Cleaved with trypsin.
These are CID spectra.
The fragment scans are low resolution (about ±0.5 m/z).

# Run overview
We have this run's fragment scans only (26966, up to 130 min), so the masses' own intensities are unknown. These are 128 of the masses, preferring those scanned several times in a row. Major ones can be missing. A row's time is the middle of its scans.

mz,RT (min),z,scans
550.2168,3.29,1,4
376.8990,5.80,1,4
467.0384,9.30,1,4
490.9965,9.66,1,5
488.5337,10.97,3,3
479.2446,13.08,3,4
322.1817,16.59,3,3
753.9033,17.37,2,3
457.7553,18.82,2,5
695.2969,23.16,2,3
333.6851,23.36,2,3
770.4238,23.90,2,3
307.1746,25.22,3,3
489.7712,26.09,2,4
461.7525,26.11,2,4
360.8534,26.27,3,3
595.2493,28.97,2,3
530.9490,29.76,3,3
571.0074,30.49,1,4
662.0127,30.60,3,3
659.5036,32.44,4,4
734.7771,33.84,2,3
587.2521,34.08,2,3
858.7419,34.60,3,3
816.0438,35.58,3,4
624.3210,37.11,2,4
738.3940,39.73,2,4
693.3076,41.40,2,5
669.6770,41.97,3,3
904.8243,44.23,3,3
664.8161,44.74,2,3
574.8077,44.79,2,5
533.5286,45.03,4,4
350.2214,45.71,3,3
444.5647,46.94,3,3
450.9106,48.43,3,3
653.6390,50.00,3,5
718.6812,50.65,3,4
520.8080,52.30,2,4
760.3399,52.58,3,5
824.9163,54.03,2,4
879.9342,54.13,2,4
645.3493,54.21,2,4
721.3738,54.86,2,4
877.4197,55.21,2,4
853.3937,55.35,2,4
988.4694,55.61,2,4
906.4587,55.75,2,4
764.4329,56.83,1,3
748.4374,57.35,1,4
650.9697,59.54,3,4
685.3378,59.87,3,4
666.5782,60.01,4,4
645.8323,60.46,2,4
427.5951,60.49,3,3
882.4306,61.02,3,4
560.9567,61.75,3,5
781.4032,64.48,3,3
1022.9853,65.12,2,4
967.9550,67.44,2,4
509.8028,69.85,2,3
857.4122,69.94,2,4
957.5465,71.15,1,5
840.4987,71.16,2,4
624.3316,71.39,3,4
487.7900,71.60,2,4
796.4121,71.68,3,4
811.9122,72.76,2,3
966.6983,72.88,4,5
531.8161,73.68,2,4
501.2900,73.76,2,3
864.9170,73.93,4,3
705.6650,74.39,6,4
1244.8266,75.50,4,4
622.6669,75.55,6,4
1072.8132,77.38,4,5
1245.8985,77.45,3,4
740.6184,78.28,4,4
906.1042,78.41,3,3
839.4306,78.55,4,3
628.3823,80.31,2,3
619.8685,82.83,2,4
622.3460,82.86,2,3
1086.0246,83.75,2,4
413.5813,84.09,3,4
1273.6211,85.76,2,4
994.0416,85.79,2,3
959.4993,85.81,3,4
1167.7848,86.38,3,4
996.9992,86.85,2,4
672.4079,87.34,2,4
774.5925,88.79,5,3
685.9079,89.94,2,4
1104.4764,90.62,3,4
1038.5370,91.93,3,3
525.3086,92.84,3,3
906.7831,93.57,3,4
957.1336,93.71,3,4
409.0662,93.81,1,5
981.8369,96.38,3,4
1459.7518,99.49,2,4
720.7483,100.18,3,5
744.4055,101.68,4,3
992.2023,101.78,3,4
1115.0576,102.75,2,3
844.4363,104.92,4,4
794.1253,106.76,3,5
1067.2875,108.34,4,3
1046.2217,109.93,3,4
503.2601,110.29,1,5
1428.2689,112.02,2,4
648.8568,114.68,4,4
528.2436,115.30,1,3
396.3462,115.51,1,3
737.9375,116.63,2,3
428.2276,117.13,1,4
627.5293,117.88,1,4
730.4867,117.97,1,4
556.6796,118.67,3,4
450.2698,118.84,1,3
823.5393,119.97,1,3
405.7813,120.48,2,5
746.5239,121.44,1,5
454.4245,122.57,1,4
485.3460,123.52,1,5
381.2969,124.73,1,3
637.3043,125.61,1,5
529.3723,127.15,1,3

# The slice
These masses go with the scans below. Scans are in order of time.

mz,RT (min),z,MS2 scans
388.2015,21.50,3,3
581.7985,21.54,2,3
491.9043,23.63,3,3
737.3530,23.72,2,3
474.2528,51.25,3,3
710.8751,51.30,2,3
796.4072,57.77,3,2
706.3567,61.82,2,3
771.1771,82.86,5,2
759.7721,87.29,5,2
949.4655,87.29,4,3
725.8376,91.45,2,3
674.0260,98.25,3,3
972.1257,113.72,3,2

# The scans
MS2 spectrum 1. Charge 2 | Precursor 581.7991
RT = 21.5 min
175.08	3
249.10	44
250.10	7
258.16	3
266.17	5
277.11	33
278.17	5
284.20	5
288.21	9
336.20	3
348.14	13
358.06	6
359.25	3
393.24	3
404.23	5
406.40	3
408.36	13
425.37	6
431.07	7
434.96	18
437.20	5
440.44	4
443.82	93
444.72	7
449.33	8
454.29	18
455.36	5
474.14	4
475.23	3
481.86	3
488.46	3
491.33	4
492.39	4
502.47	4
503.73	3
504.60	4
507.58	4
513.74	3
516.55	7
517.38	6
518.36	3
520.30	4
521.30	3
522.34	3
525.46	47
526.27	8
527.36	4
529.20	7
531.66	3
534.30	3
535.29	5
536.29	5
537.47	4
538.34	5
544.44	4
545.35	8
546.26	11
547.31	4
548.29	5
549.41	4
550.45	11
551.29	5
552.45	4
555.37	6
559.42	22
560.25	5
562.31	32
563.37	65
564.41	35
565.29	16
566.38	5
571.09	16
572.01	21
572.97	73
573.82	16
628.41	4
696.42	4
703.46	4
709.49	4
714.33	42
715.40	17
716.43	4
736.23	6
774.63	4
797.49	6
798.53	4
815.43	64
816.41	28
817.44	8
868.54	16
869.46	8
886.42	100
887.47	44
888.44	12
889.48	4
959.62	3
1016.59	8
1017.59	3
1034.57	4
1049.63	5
Candidate sequences:
1) LYATMEK(+42.01)HK: 0.99
Matched peaks: 249.10 a2; 266.17 y2-H2O; 277.11 b2; 284.20 y2; 348.14 b3; 408.36 y6 2+; 437.20 y3-NH3; 443.82 y7 2+; 449.33 b4; 454.29 y3; 455.36 y3 isotope; 525.46 y8 2+; 562.31 b5-H2O; 572.97 prec-H2O 2+; 696.42 y5-H2O; 714.33 y5; 715.40 y5 isotope; 815.43 y6; 816.41 y6 isotope; 886.42 y7; 887.47 y7 isotope; 1016.59 b8; 1017.59 b8 isotope

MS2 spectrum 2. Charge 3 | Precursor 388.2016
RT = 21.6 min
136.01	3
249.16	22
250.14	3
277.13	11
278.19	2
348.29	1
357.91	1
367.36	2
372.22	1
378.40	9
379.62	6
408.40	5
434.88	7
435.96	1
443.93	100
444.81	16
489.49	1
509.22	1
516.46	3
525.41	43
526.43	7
Same neutral mass as scan 1, in a different charge state and at about the same time. Shared peaks include that scan's b2, y6 2+, y7 2+ and y8 2+.
Candidate sequences:
1) LYATMEK(+42.01)HK: 0.85
2) LYATMEKHK(+42.01): 0.10
Too few site-determining ions to place the modification firmly.
Matched peaks for the leading candidate: 136.01 immonium Y; 249.16 a2; 277.13 b2; 408.40 y6 2+; 434.88 y7-H2O 2+; 443.93 y7 2+; 516.46 y8-H2O 2+; 525.41 y8 2+

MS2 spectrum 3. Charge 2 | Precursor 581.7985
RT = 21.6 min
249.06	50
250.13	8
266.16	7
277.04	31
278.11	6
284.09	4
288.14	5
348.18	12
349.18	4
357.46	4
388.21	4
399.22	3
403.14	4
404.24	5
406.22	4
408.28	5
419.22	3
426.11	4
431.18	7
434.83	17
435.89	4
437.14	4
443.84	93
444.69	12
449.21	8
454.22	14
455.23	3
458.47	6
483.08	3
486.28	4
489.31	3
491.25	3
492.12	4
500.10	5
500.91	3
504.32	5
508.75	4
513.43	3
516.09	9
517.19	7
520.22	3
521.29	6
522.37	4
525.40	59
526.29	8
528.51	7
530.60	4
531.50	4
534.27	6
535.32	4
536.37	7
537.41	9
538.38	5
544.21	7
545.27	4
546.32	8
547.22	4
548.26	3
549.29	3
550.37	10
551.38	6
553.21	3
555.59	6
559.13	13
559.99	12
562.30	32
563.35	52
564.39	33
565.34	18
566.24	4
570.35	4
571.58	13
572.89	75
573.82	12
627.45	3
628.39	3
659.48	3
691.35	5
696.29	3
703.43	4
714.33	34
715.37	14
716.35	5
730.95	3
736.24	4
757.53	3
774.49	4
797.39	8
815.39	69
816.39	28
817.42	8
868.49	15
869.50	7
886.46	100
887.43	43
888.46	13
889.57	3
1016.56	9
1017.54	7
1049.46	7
The same neutral mass as scan 2, at another charge and at about the same time. Recurring here: scan 2's b2, y7 2+ and y8 2+.
Candidate sequences:
1) LYATMEK(+42.01)HK: 0.99
Matched peaks: 249.06 a2; 266.16 y2-H2O; 277.04 b2; 284.09 y2; 348.18 b3; 431.18 b4-H2O; 434.83 y7-H2O 2+; 443.84 y7 2+; 449.21 b4; 454.22 y3; 455.23 y3 isotope; 525.40 y8 2+; 562.30 b5-H2O; 572.89 prec-H2O 2+; 691.35 b6-H2O; 696.29 y5-H2O; 714.33 y5; 715.37 y5 isotope; 797.39 y6-H2O; 815.39 y6; 816.39 y6 isotope; 868.49 y7-H2O; 869.50 y7-H2O isotope; 886.46 y7; 887.43 y7 isotope; 1016.56 b8; 1049.46 y8

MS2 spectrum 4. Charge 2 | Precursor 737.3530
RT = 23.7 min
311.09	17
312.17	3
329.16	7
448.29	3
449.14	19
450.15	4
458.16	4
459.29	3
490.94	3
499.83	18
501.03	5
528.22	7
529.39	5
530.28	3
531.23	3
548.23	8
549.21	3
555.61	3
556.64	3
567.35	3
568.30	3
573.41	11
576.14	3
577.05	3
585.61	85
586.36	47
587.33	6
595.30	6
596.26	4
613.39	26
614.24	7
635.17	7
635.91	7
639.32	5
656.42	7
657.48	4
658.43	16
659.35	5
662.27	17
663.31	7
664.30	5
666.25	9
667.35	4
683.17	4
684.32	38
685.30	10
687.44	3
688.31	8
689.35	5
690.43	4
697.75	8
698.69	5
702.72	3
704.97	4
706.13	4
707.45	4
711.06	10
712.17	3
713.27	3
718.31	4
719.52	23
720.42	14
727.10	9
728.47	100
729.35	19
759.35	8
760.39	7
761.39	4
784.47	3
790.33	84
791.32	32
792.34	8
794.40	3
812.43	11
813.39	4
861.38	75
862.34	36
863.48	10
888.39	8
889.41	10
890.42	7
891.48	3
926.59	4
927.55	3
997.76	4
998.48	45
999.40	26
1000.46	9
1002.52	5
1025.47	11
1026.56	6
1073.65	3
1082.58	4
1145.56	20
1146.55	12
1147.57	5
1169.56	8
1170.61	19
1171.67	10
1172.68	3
Candidate sequences:
1) GTK(+42.01)FHAGANVGC(+57.02)GR: 0.99
Matched peaks: 311.09 b3-H2O; 329.16 b3; 448.29 a4; 449.14 y4; 450.15 y4 isotope; 458.16 b4-H2O; 499.83 y10 2+; 548.23 y5; 549.21 y5 isotope; 573.41 y11 2+; 595.30 b5-H2O; 613.39 b5; 614.24 b5 isotope; 656.42 a6; 658.43 y12 2+; 662.27 y6; 663.31 y6 isotope; 666.25 b6-H2O; 684.32 b6; 685.30 b6 isotope; 728.47 prec-H2O 2+; 790.33 y8; 791.32 y8 isotope; 794.40 b8-H2O; 812.43 b8; 813.39 b8 isotope; 861.38 y9; 862.34 y9 isotope; 998.48 y10; 999.40 y10 isotope; 1025.47 b10; 1026.56 b10 isotope; 1082.58 b11; 1145.56 y11; 1146.55 y11 isotope

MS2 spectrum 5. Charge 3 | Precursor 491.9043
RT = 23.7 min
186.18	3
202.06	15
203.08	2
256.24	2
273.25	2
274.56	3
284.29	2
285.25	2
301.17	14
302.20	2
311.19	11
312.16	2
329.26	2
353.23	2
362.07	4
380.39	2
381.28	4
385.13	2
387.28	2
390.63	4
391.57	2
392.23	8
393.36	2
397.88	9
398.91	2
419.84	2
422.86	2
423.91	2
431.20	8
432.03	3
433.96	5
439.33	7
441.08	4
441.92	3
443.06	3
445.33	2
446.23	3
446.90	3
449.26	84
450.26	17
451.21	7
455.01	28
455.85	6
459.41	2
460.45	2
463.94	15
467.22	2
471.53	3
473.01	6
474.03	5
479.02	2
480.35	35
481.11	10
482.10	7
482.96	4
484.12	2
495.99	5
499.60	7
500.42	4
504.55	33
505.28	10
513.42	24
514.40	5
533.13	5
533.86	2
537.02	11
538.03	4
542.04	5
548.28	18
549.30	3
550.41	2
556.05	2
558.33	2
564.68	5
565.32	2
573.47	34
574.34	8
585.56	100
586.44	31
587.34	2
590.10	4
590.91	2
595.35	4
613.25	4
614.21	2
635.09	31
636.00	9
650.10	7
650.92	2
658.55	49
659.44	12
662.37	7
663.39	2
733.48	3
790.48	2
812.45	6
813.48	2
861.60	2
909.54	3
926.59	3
Same neutral mass as scan 4, at another charge and at about the same time. Shared peaks include that scan's b3, b8, y4, y5, y6, y8, y11 2+ and y12 2+.
Candidate sequences:
1) GTK(+42.01)FHAGANVGC(+57.02)GR: 0.98
Matched peaks: 301.17 a3; 311.19 b3-H2O; 329.26 b3; 392.23 y3; 393.36 y3 isotope; 397.88 b8-H2O 2+; 431.20 y9 2+ or y4-H2O; 449.26 y4; 450.26 y4 isotope; 455.01 b9-H2O 2+; 463.94 b9 2+; 504.55 b10-H2O 2+; 513.42 b10 2+; 548.28 y5; 549.30 y5 isotope; 573.47 y11 2+; 595.35 b5-H2O; 658.55 y12 2+; 662.37 y6; 663.39 y6 isotope; 733.48 y7; 790.48 y8; 812.45 b8; 813.48 b8 isotope; 926.59 b9

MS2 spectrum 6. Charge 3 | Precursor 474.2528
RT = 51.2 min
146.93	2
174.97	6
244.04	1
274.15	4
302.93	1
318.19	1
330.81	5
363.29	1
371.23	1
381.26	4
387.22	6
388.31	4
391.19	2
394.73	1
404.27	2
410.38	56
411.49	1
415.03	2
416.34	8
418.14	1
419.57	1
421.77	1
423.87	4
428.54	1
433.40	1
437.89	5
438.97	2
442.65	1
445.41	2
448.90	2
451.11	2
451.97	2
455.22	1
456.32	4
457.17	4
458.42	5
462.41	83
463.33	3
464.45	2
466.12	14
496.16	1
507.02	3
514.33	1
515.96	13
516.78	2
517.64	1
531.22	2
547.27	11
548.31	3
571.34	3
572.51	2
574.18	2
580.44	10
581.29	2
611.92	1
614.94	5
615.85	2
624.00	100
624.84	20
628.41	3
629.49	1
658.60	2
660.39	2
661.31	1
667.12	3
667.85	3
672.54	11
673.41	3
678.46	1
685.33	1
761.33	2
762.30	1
Candidate sequences:
1) SSSEEKLLC(+57.02)LVR: 0.99
Matched peaks: 274.15 y2; 330.81 y5 2+; 410.38 y10-H2O 3+; 416.34 y10 3+; 437.89 b8 2+; 515.96 y8 2+; 547.27 y4; 548.31 y4 isotope; 580.44 y9 2+; 624.00 y10 2+ or b11 2+; 761.33 b7; 762.30 b7 isotope

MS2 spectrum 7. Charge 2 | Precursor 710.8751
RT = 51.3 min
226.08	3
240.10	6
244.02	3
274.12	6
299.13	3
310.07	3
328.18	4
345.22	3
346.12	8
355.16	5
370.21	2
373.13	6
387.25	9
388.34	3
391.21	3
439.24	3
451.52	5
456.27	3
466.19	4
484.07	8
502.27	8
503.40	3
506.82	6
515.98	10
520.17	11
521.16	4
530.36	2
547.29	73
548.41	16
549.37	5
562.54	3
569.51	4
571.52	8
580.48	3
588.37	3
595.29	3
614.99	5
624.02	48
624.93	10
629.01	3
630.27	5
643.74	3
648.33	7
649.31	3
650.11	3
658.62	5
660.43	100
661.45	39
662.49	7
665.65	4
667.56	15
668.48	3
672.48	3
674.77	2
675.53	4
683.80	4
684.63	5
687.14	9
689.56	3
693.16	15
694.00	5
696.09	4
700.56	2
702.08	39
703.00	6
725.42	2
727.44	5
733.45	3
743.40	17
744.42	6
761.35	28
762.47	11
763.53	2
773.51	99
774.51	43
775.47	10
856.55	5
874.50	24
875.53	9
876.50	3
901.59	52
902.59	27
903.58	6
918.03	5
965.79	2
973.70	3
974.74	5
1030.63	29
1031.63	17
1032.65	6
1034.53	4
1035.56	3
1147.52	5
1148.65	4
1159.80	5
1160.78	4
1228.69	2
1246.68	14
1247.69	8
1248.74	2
Same neutral mass as scan 6, at another charge and at about the same time. Recurring here: that scan's b7, y2, y4 and y8 2+.
Candidate sequences:
1) SSSEEKLLC(+57.02)LVR: 0.99
Matched peaks: 244.02 b3-H2O; 274.12 y2; 373.13 b4-H2O; 387.25 y3; 388.34 y3 isotope; 391.21 b4; 502.27 b5-H2O; 503.40 b5-H2O isotope; 515.98 y8 2+; 520.17 b5; 521.16 b5 isotope; 530.36 y4-NH3; 547.29 y4; 548.41 y4 isotope; 624.02 y10 2+ or b11 2+; 630.27 b6-H2O; 648.33 b6; 649.31 b6 isotope; 660.43 y5; 661.45 y5 isotope; 667.56 y11 2+; 702.08 prec-H2O 2+; 743.40 b7-H2O; 761.35 b7; 762.47 b7 isotope; 773.51 y6; 774.51 y6 isotope; 856.55 b8-H2O; 874.50 b8; 875.53 b8 isotope; 901.59 y7; 902.59 y7 isotope; 1030.63 y8; 1031.63 y8 isotope; 1034.53 b9; 1035.56 b9 isotope; 1147.52 b10; 1148.65 b10 isotope; 1246.68 y10 or b11

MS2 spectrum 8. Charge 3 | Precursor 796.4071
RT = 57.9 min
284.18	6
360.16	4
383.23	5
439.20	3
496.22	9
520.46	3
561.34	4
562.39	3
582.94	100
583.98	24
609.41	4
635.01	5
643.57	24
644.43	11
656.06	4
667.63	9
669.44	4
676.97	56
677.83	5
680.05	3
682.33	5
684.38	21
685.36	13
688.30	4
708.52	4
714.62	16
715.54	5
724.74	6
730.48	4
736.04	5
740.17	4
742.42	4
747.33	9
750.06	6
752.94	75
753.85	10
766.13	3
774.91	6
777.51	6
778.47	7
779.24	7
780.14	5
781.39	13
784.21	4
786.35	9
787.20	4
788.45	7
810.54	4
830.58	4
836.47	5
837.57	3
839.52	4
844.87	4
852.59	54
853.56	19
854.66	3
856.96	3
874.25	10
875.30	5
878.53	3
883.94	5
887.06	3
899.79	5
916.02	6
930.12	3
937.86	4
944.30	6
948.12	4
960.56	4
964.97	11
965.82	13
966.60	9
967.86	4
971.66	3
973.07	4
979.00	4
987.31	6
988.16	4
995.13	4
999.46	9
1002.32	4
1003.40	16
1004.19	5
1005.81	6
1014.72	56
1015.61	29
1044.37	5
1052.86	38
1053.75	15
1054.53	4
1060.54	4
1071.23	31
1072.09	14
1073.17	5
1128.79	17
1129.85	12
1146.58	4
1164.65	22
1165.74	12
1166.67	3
Candidate sequences:
1) (+42.01)-LKVYAGNEHNHAAQQPQVLDI: 0.55
2) LK(+42.01)VYAGNEHNHAAQQPQVLDI: 0.40
Too few site-determining ions to place the modification firmly.
Matched peaks for the leading candidate: 284.18 b2; 360.16 y3; 383.23 b3; 667.63 y12 2+; 676.97 b18 3+; 684.38 y6; 714.62 b19 3+; 752.94 b20 3+; 852.59 b15 2+; 964.97 b17 2+; 1003.40 y18 2+; 1014.72 b18 2+; 1052.86 y19 2+; 1071.23 b19 2+; 1128.79 b20 2+

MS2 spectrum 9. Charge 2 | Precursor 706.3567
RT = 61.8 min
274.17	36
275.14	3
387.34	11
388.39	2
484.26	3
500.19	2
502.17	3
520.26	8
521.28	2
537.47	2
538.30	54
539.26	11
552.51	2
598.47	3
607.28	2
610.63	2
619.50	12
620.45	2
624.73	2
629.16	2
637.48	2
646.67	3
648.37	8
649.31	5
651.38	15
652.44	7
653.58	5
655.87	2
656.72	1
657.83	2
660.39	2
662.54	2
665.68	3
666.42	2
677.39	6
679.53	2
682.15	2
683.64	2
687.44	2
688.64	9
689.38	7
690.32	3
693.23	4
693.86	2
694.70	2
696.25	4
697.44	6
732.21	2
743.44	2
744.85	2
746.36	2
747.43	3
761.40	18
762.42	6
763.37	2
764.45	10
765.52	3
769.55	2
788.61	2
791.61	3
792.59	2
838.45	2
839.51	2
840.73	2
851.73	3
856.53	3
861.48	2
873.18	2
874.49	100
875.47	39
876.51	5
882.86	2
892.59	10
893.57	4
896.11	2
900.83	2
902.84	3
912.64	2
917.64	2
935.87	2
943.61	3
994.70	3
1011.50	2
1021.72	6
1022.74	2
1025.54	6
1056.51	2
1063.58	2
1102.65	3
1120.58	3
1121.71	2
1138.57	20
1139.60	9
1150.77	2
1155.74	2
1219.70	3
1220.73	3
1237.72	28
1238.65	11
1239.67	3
Relative to scan 7, this peptide measures about 9.04 Da lighter. The peaks in common include that scan's b5, b6, b7, b8, y2 and y3. Shifted by that mass: that scan's b9 to 1025.54, b10 to 1138.57, y4 to 538.30, y5 to 651.38, y6 to 764.45.
Candidate sequences:
1) SSSEEKLLC(+47.98)LVR: 0.90
Matched peaks: 274.17 y2; 387.34 y3; 388.39 y3 isotope; 502.17 b5-H2O; 520.26 b5; 538.30 y4; 539.26 y4 isotope; 619.50 y10 2+ or b11 2+; 648.37 b6; 651.38 y5; 652.44 y5 isotope; 697.44 prec-H2O 2+; 743.44 b7-H2O; 747.43 y6-NH3; 761.40 b7; 762.42 b7 isotope; 764.45 y6; 765.52 y6 isotope; 856.53 b8-H2O; 874.49 b8; 875.47 b8 isotope; 892.59 y7; 893.57 y7 isotope; 1021.72 y8; 1022.74 y8 isotope; 1025.54 b9; 1120.58 b10-H2O; 1121.71 b10-H2O isotope; 1138.57 b10; 1139.60 b10 isotope; 1237.72 y10; 1238.65 y10 isotope

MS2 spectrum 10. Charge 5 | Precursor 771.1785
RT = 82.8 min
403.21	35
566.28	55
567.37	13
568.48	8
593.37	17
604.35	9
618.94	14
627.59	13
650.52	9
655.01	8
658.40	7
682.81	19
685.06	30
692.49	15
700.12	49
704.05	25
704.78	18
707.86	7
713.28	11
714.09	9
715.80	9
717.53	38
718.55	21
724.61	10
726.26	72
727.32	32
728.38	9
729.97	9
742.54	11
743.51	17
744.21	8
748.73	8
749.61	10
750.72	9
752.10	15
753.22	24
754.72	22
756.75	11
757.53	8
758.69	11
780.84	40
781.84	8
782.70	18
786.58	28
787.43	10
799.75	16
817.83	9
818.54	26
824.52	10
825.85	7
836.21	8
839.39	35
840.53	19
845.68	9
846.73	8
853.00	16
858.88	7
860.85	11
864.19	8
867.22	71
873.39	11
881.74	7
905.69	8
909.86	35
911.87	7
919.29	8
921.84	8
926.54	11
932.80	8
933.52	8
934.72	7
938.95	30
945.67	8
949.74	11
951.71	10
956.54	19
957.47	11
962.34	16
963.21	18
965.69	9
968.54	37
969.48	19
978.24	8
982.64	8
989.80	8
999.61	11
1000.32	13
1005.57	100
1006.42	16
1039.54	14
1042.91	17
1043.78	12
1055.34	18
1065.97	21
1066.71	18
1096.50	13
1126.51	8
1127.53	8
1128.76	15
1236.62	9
Candidate sequences:
1) GLIYNEVHLHAPHAEQLEGFTLQQSAELC(+57.02)YPMR: 0.99
Matched peaks: 403.21 y3; 566.28 y4; 567.37 y4 isotope; 685.06 b18 3+; 726.26 y5; 727.32 y5 isotope; 839.39 y6; 840.53 y6 isotope; 867.22 b23 3+; 905.69 b16 2+; 909.86 b24 3+; 926.54 b8; 965.69 y16 2+; 968.54 y7; 969.48 y7 isotope; 1005.57 b27 3+; 1039.54 b9 or y8; 1126.51 y9; 1128.76 b20 2+

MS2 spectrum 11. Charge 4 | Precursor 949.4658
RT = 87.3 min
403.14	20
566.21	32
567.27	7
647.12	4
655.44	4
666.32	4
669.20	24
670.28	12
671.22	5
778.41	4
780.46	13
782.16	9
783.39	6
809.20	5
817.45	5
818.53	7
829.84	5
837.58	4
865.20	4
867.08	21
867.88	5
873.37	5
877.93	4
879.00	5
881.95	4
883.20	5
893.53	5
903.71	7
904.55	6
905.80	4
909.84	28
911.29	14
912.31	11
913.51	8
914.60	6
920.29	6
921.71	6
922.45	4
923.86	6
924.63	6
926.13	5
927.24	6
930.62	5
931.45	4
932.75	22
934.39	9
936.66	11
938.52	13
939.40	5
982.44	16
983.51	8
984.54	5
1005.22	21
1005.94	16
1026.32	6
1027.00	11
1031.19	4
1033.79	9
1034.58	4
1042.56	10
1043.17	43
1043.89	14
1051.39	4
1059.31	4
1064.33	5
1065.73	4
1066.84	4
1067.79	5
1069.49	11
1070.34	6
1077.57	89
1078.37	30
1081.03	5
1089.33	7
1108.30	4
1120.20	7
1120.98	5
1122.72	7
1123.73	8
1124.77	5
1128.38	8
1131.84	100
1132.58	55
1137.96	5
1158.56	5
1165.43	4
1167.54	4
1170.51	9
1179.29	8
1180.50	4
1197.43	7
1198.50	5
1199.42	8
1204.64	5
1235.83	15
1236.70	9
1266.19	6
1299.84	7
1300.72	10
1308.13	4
Relative to scan 10, this peptide measures about 57.02 Da lighter. Recurring here: scan 10's b20 2+, b27 3+, y3 and y4. Moved by the same mass: that scan's y5 to 669.20, y6 to 782.16, y7 to 911.29, y9 to 1069.49.
Candidate sequences:
1) GLIYNEVHLHAPHAEQLEGFTLQQSAELCYPMR: 0.99
Matched peaks: 403.14 y3; 566.21 y4; 567.27 y4 isotope; 669.20 y5; 670.28 y5 isotope; 782.16 y6; 911.29 y7; 938.52 b25 3+; 982.44 y8; 983.51 y8 isotope; 1005.22 b27 3+; 1027.00 b18 2+; 1043.17 b28 3+; 1051.39 y9-H2O; 1069.49 y9; 1070.34 y9 isotope; 1077.57 b29 3+; 1128.38 b20 2+; 1131.84 b30 3+; 1158.56 b10-H2O; 1197.43 y10; 1198.50 y10 isotope; 1235.83 b22 2+

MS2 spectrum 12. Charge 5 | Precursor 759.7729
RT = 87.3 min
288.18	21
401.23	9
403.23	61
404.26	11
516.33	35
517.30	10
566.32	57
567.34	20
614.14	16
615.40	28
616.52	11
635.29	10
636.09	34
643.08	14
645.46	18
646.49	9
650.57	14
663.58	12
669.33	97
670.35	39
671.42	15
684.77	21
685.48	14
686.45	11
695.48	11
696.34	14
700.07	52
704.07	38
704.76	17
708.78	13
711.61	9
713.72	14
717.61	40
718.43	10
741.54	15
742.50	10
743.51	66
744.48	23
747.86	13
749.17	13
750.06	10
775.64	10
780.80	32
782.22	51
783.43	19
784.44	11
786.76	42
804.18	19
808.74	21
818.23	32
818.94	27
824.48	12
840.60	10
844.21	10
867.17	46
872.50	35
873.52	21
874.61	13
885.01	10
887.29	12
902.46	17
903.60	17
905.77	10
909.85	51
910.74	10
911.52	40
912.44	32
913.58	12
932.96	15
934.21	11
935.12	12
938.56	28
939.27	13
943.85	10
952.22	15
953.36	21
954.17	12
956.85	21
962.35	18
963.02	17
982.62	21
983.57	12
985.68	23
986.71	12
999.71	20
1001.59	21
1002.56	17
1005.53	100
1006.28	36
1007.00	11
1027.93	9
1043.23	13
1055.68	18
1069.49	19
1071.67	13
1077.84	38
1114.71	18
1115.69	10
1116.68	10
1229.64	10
Same neutral mass as scan 11, in a different charge state and at about the same time. Recurring here: scan 11's b27 3+, y3, y4, y5, y6, y7, y8 and y9.
Candidate sequences:
1) GLIYNEVHLHAPHAEQLEGFTLQQSAELCYPMR: 0.99
Matched peaks: 288.18 y2-H2O; 403.23 y3; 404.26 y3 isotope; 566.32 y4; 567.34 y4 isotope; 669.33 y5; 670.35 y5 isotope; 704.07 b19 3+; 741.54 b13 2+; 782.22 y6; 786.76 b21 3+; 867.17 b23 3+; 872.50 y15 2+; 905.77 b16 2+; 909.85 b24 3+; 911.52 y7; 982.62 y8; 983.57 y8 isotope; 1005.53 b27 3+; 1069.49 y9; 1229.64 b11-H2O

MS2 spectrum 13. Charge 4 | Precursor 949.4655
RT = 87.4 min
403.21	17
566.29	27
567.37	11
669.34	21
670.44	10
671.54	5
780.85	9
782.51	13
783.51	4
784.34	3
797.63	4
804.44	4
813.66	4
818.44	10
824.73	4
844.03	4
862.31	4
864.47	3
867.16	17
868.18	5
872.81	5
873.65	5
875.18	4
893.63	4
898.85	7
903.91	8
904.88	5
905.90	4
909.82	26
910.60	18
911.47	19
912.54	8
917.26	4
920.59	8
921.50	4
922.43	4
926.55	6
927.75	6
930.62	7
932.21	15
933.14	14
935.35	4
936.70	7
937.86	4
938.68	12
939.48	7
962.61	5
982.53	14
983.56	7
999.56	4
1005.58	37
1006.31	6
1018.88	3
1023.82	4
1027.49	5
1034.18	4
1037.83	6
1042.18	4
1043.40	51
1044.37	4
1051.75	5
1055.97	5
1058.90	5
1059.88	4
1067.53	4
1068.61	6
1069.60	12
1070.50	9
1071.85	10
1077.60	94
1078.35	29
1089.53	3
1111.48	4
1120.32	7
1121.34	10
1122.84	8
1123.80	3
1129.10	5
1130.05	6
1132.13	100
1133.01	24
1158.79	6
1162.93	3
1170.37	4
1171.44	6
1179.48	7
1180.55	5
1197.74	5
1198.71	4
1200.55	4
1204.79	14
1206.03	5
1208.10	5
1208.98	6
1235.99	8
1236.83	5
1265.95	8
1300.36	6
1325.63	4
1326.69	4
The same precursor as scan 11 and at about the same time. Recurring here: that scan's b29 3+, y3, y4, y5, y6, y7, y8 and y9.
Candidate sequences:
1) GLIYNEVHLHAPHAEQLEGFTLQQSAELCYPMR: 0.99
Matched peaks: 403.21 y3; 566.29 y4; 567.37 y4 isotope; 669.34 y5; 670.44 y5 isotope; 782.51 y6; 783.51 y6 isotope; 867.16 b23 3+; 909.82 b24 3+; 911.47 y7; 912.54 y7 isotope; 926.55 b8; 938.68 b25 3+; 982.53 y8; 983.56 y8 isotope; 1005.58 b27 3+; 1069.60 y9; 1070.50 y9 isotope; 1077.60 b29 3+; 1235.99 b22 2+; 1325.63 y11

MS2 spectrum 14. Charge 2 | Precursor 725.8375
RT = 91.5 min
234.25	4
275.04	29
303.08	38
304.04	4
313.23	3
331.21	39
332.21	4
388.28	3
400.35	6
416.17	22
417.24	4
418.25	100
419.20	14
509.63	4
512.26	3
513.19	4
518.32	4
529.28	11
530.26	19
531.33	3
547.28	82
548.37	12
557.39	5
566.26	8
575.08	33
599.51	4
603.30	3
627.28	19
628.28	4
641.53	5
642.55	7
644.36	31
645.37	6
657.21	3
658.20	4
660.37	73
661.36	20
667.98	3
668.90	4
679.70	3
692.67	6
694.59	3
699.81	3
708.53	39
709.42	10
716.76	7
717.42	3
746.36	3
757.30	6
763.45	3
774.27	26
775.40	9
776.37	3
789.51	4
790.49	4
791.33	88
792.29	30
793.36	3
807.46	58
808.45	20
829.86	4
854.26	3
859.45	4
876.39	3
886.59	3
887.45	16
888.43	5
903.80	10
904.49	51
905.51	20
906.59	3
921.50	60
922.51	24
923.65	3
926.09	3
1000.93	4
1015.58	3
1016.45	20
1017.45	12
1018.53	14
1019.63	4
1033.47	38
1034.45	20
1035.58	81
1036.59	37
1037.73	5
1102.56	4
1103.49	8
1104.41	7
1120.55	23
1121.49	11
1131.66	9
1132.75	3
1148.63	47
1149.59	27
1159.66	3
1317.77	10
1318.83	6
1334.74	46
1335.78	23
Candidate sequences:
1) DAN(+0.98)DMLDQLSAEK: 0.55
2) DANDMLDQLSAEK with an M+1 precursor: 0.30
3) DANDMLDQ(+0.98)LSAEK: 0.05
The 1 Da shift has two readings: isotope or deamidation.
Matched peaks for the leading candidate: 416.17 y4-H2O; 529.28 y5-H2O; 530.26 b5-H2O; 547.28 y5; 790.49 y7; 876.39 a8; 887.45 b8-NH3; 888.43 b8-NH3 isotope; 903.80 y8; 904.49 b8; 905.51 b8 isotope; 1131.66 y10-H2O; 1132.75 y10-H2O isotope; 1317.77 y12-H2O; 1318.83 y12-H2O isotope

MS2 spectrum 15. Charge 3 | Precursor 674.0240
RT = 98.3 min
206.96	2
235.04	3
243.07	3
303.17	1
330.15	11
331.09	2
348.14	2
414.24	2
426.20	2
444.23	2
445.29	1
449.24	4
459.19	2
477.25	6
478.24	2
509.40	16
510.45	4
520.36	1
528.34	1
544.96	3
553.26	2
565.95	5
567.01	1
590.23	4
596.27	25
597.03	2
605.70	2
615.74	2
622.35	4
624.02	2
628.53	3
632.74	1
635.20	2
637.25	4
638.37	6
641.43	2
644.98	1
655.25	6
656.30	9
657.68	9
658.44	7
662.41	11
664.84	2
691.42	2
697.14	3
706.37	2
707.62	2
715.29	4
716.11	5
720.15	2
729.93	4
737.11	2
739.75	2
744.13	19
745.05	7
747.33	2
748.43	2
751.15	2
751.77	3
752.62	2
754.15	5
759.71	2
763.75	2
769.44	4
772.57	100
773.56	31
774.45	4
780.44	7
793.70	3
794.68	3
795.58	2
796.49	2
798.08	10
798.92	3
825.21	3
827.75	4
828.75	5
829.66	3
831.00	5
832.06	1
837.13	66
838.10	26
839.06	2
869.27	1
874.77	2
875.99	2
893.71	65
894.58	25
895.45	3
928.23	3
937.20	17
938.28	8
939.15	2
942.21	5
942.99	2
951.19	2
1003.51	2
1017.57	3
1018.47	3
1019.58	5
Candidate sequences:
1) FSLEGGDALIPMLKEMIR: 0.99
Matched peaks: 235.04 b2; 330.15 b3-H2O; 459.19 b4-H2O; 477.25 b4; 478.24 b4 isotope; 509.40 y8 2+ or y14-H2O 3+; 565.95 y9 2+; 596.27 y16 3+; 622.35 y10 2+; 657.68 y11 2+; 744.13 y13 2+; 772.57 y14 2+; 837.13 y15 2+; 893.71 y16 2+; 937.20 y17 2+; 1003.51 b10; 1017.57 y8

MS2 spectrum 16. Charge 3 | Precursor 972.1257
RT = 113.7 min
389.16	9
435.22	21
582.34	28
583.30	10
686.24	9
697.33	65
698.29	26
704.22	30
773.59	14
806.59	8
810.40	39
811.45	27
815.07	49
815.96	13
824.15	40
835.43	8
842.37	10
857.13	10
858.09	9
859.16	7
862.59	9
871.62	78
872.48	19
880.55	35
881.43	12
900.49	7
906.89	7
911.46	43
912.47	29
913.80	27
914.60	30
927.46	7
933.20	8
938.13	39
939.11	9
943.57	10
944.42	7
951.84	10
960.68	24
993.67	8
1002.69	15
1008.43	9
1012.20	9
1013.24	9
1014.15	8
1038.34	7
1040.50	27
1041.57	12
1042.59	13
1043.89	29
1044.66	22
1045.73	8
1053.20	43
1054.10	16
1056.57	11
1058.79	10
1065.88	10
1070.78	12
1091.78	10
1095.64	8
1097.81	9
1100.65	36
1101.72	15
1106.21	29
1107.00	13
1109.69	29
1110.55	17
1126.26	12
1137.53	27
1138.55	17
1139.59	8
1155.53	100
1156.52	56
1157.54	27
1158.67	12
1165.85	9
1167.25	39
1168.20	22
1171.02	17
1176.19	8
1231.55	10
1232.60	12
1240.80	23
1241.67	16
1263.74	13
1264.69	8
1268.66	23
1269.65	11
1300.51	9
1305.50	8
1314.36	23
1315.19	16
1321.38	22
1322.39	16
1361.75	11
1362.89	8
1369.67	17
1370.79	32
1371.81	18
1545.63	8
Candidate sequences:
1) C(+57.02)LDWEPKIDMQETIDETLDFFLR: 0.99
Matched peaks: 389.16 b3; 435.22 y3; 582.34 y4; 583.30 y4 isotope; 686.24 b5-H2O; 697.33 y5; 698.29 y5 isotope; 704.22 b5; 773.59 b12 2+; 810.40 y6; 815.07 b13-H2O 2+; 824.15 b13 2+; 880.55 b14 2+; 911.46 y7; 912.47 y7 isotope; 938.13 b15 2+; 1002.69 b16 2+; 1040.50 y8; 1041.57 y8 isotope; 1042.59 b8; 1043.89 b17-H2O 2+; 1053.20 b17 2+; 1100.65 b18-H2O 2+; 1106.21 y18 2+; 1109.69 b18 2+; 1137.53 y9-H2O; 1155.53 y9; 1156.52 y9 isotope; 1167.25 b19 2+; 1171.02 y19 2+; 1231.55 b20-H2O 2+; 1240.80 b20 2+; 1263.74 y20 2+; 1268.66 y10; 1269.65 y10 isotope; 1314.36 b21 2+; 1321.38 y21 2+; 1361.75 b22-H2O 2+; 1369.67 y11; 1370.79 b22 2+; 1545.63 b12

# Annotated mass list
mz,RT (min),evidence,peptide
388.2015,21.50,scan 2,LYATMEK(+42.01)HK (site uncertain)
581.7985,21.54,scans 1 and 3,LYATMEK(+42.01)HK
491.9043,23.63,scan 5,GTK(+42.01)FHAGANVGC(+57.02)GR
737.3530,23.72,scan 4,GTK(+42.01)FHAGANVGC(+57.02)GR
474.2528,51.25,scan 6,SSSEEKLLC(+57.02)LVR
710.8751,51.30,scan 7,SSSEEKLLC(+57.02)LVR
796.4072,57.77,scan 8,(+42.01)-LKVYAGNEHNHAAQQPQVLDI (site uncertain)
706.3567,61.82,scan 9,SSSEEKLLC(+47.98)LVR
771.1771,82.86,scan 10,GLIYNEVHLHAPHAEQLEGFTLQQSAELC(+57.02)YPMR
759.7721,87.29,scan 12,GLIYNEVHLHAPHAEQLEGFTLQQSAELCYPMR
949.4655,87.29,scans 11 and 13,GLIYNEVHLHAPHAEQLEGFTLQQSAELCYPMR
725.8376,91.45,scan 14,DAN(+0.98)DMLDQLSAEK (uncertain)
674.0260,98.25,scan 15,FSLEGGDALIPMLKEMIR
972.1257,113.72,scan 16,C(+57.02)LDWEPKIDMQETIDETLDFFLR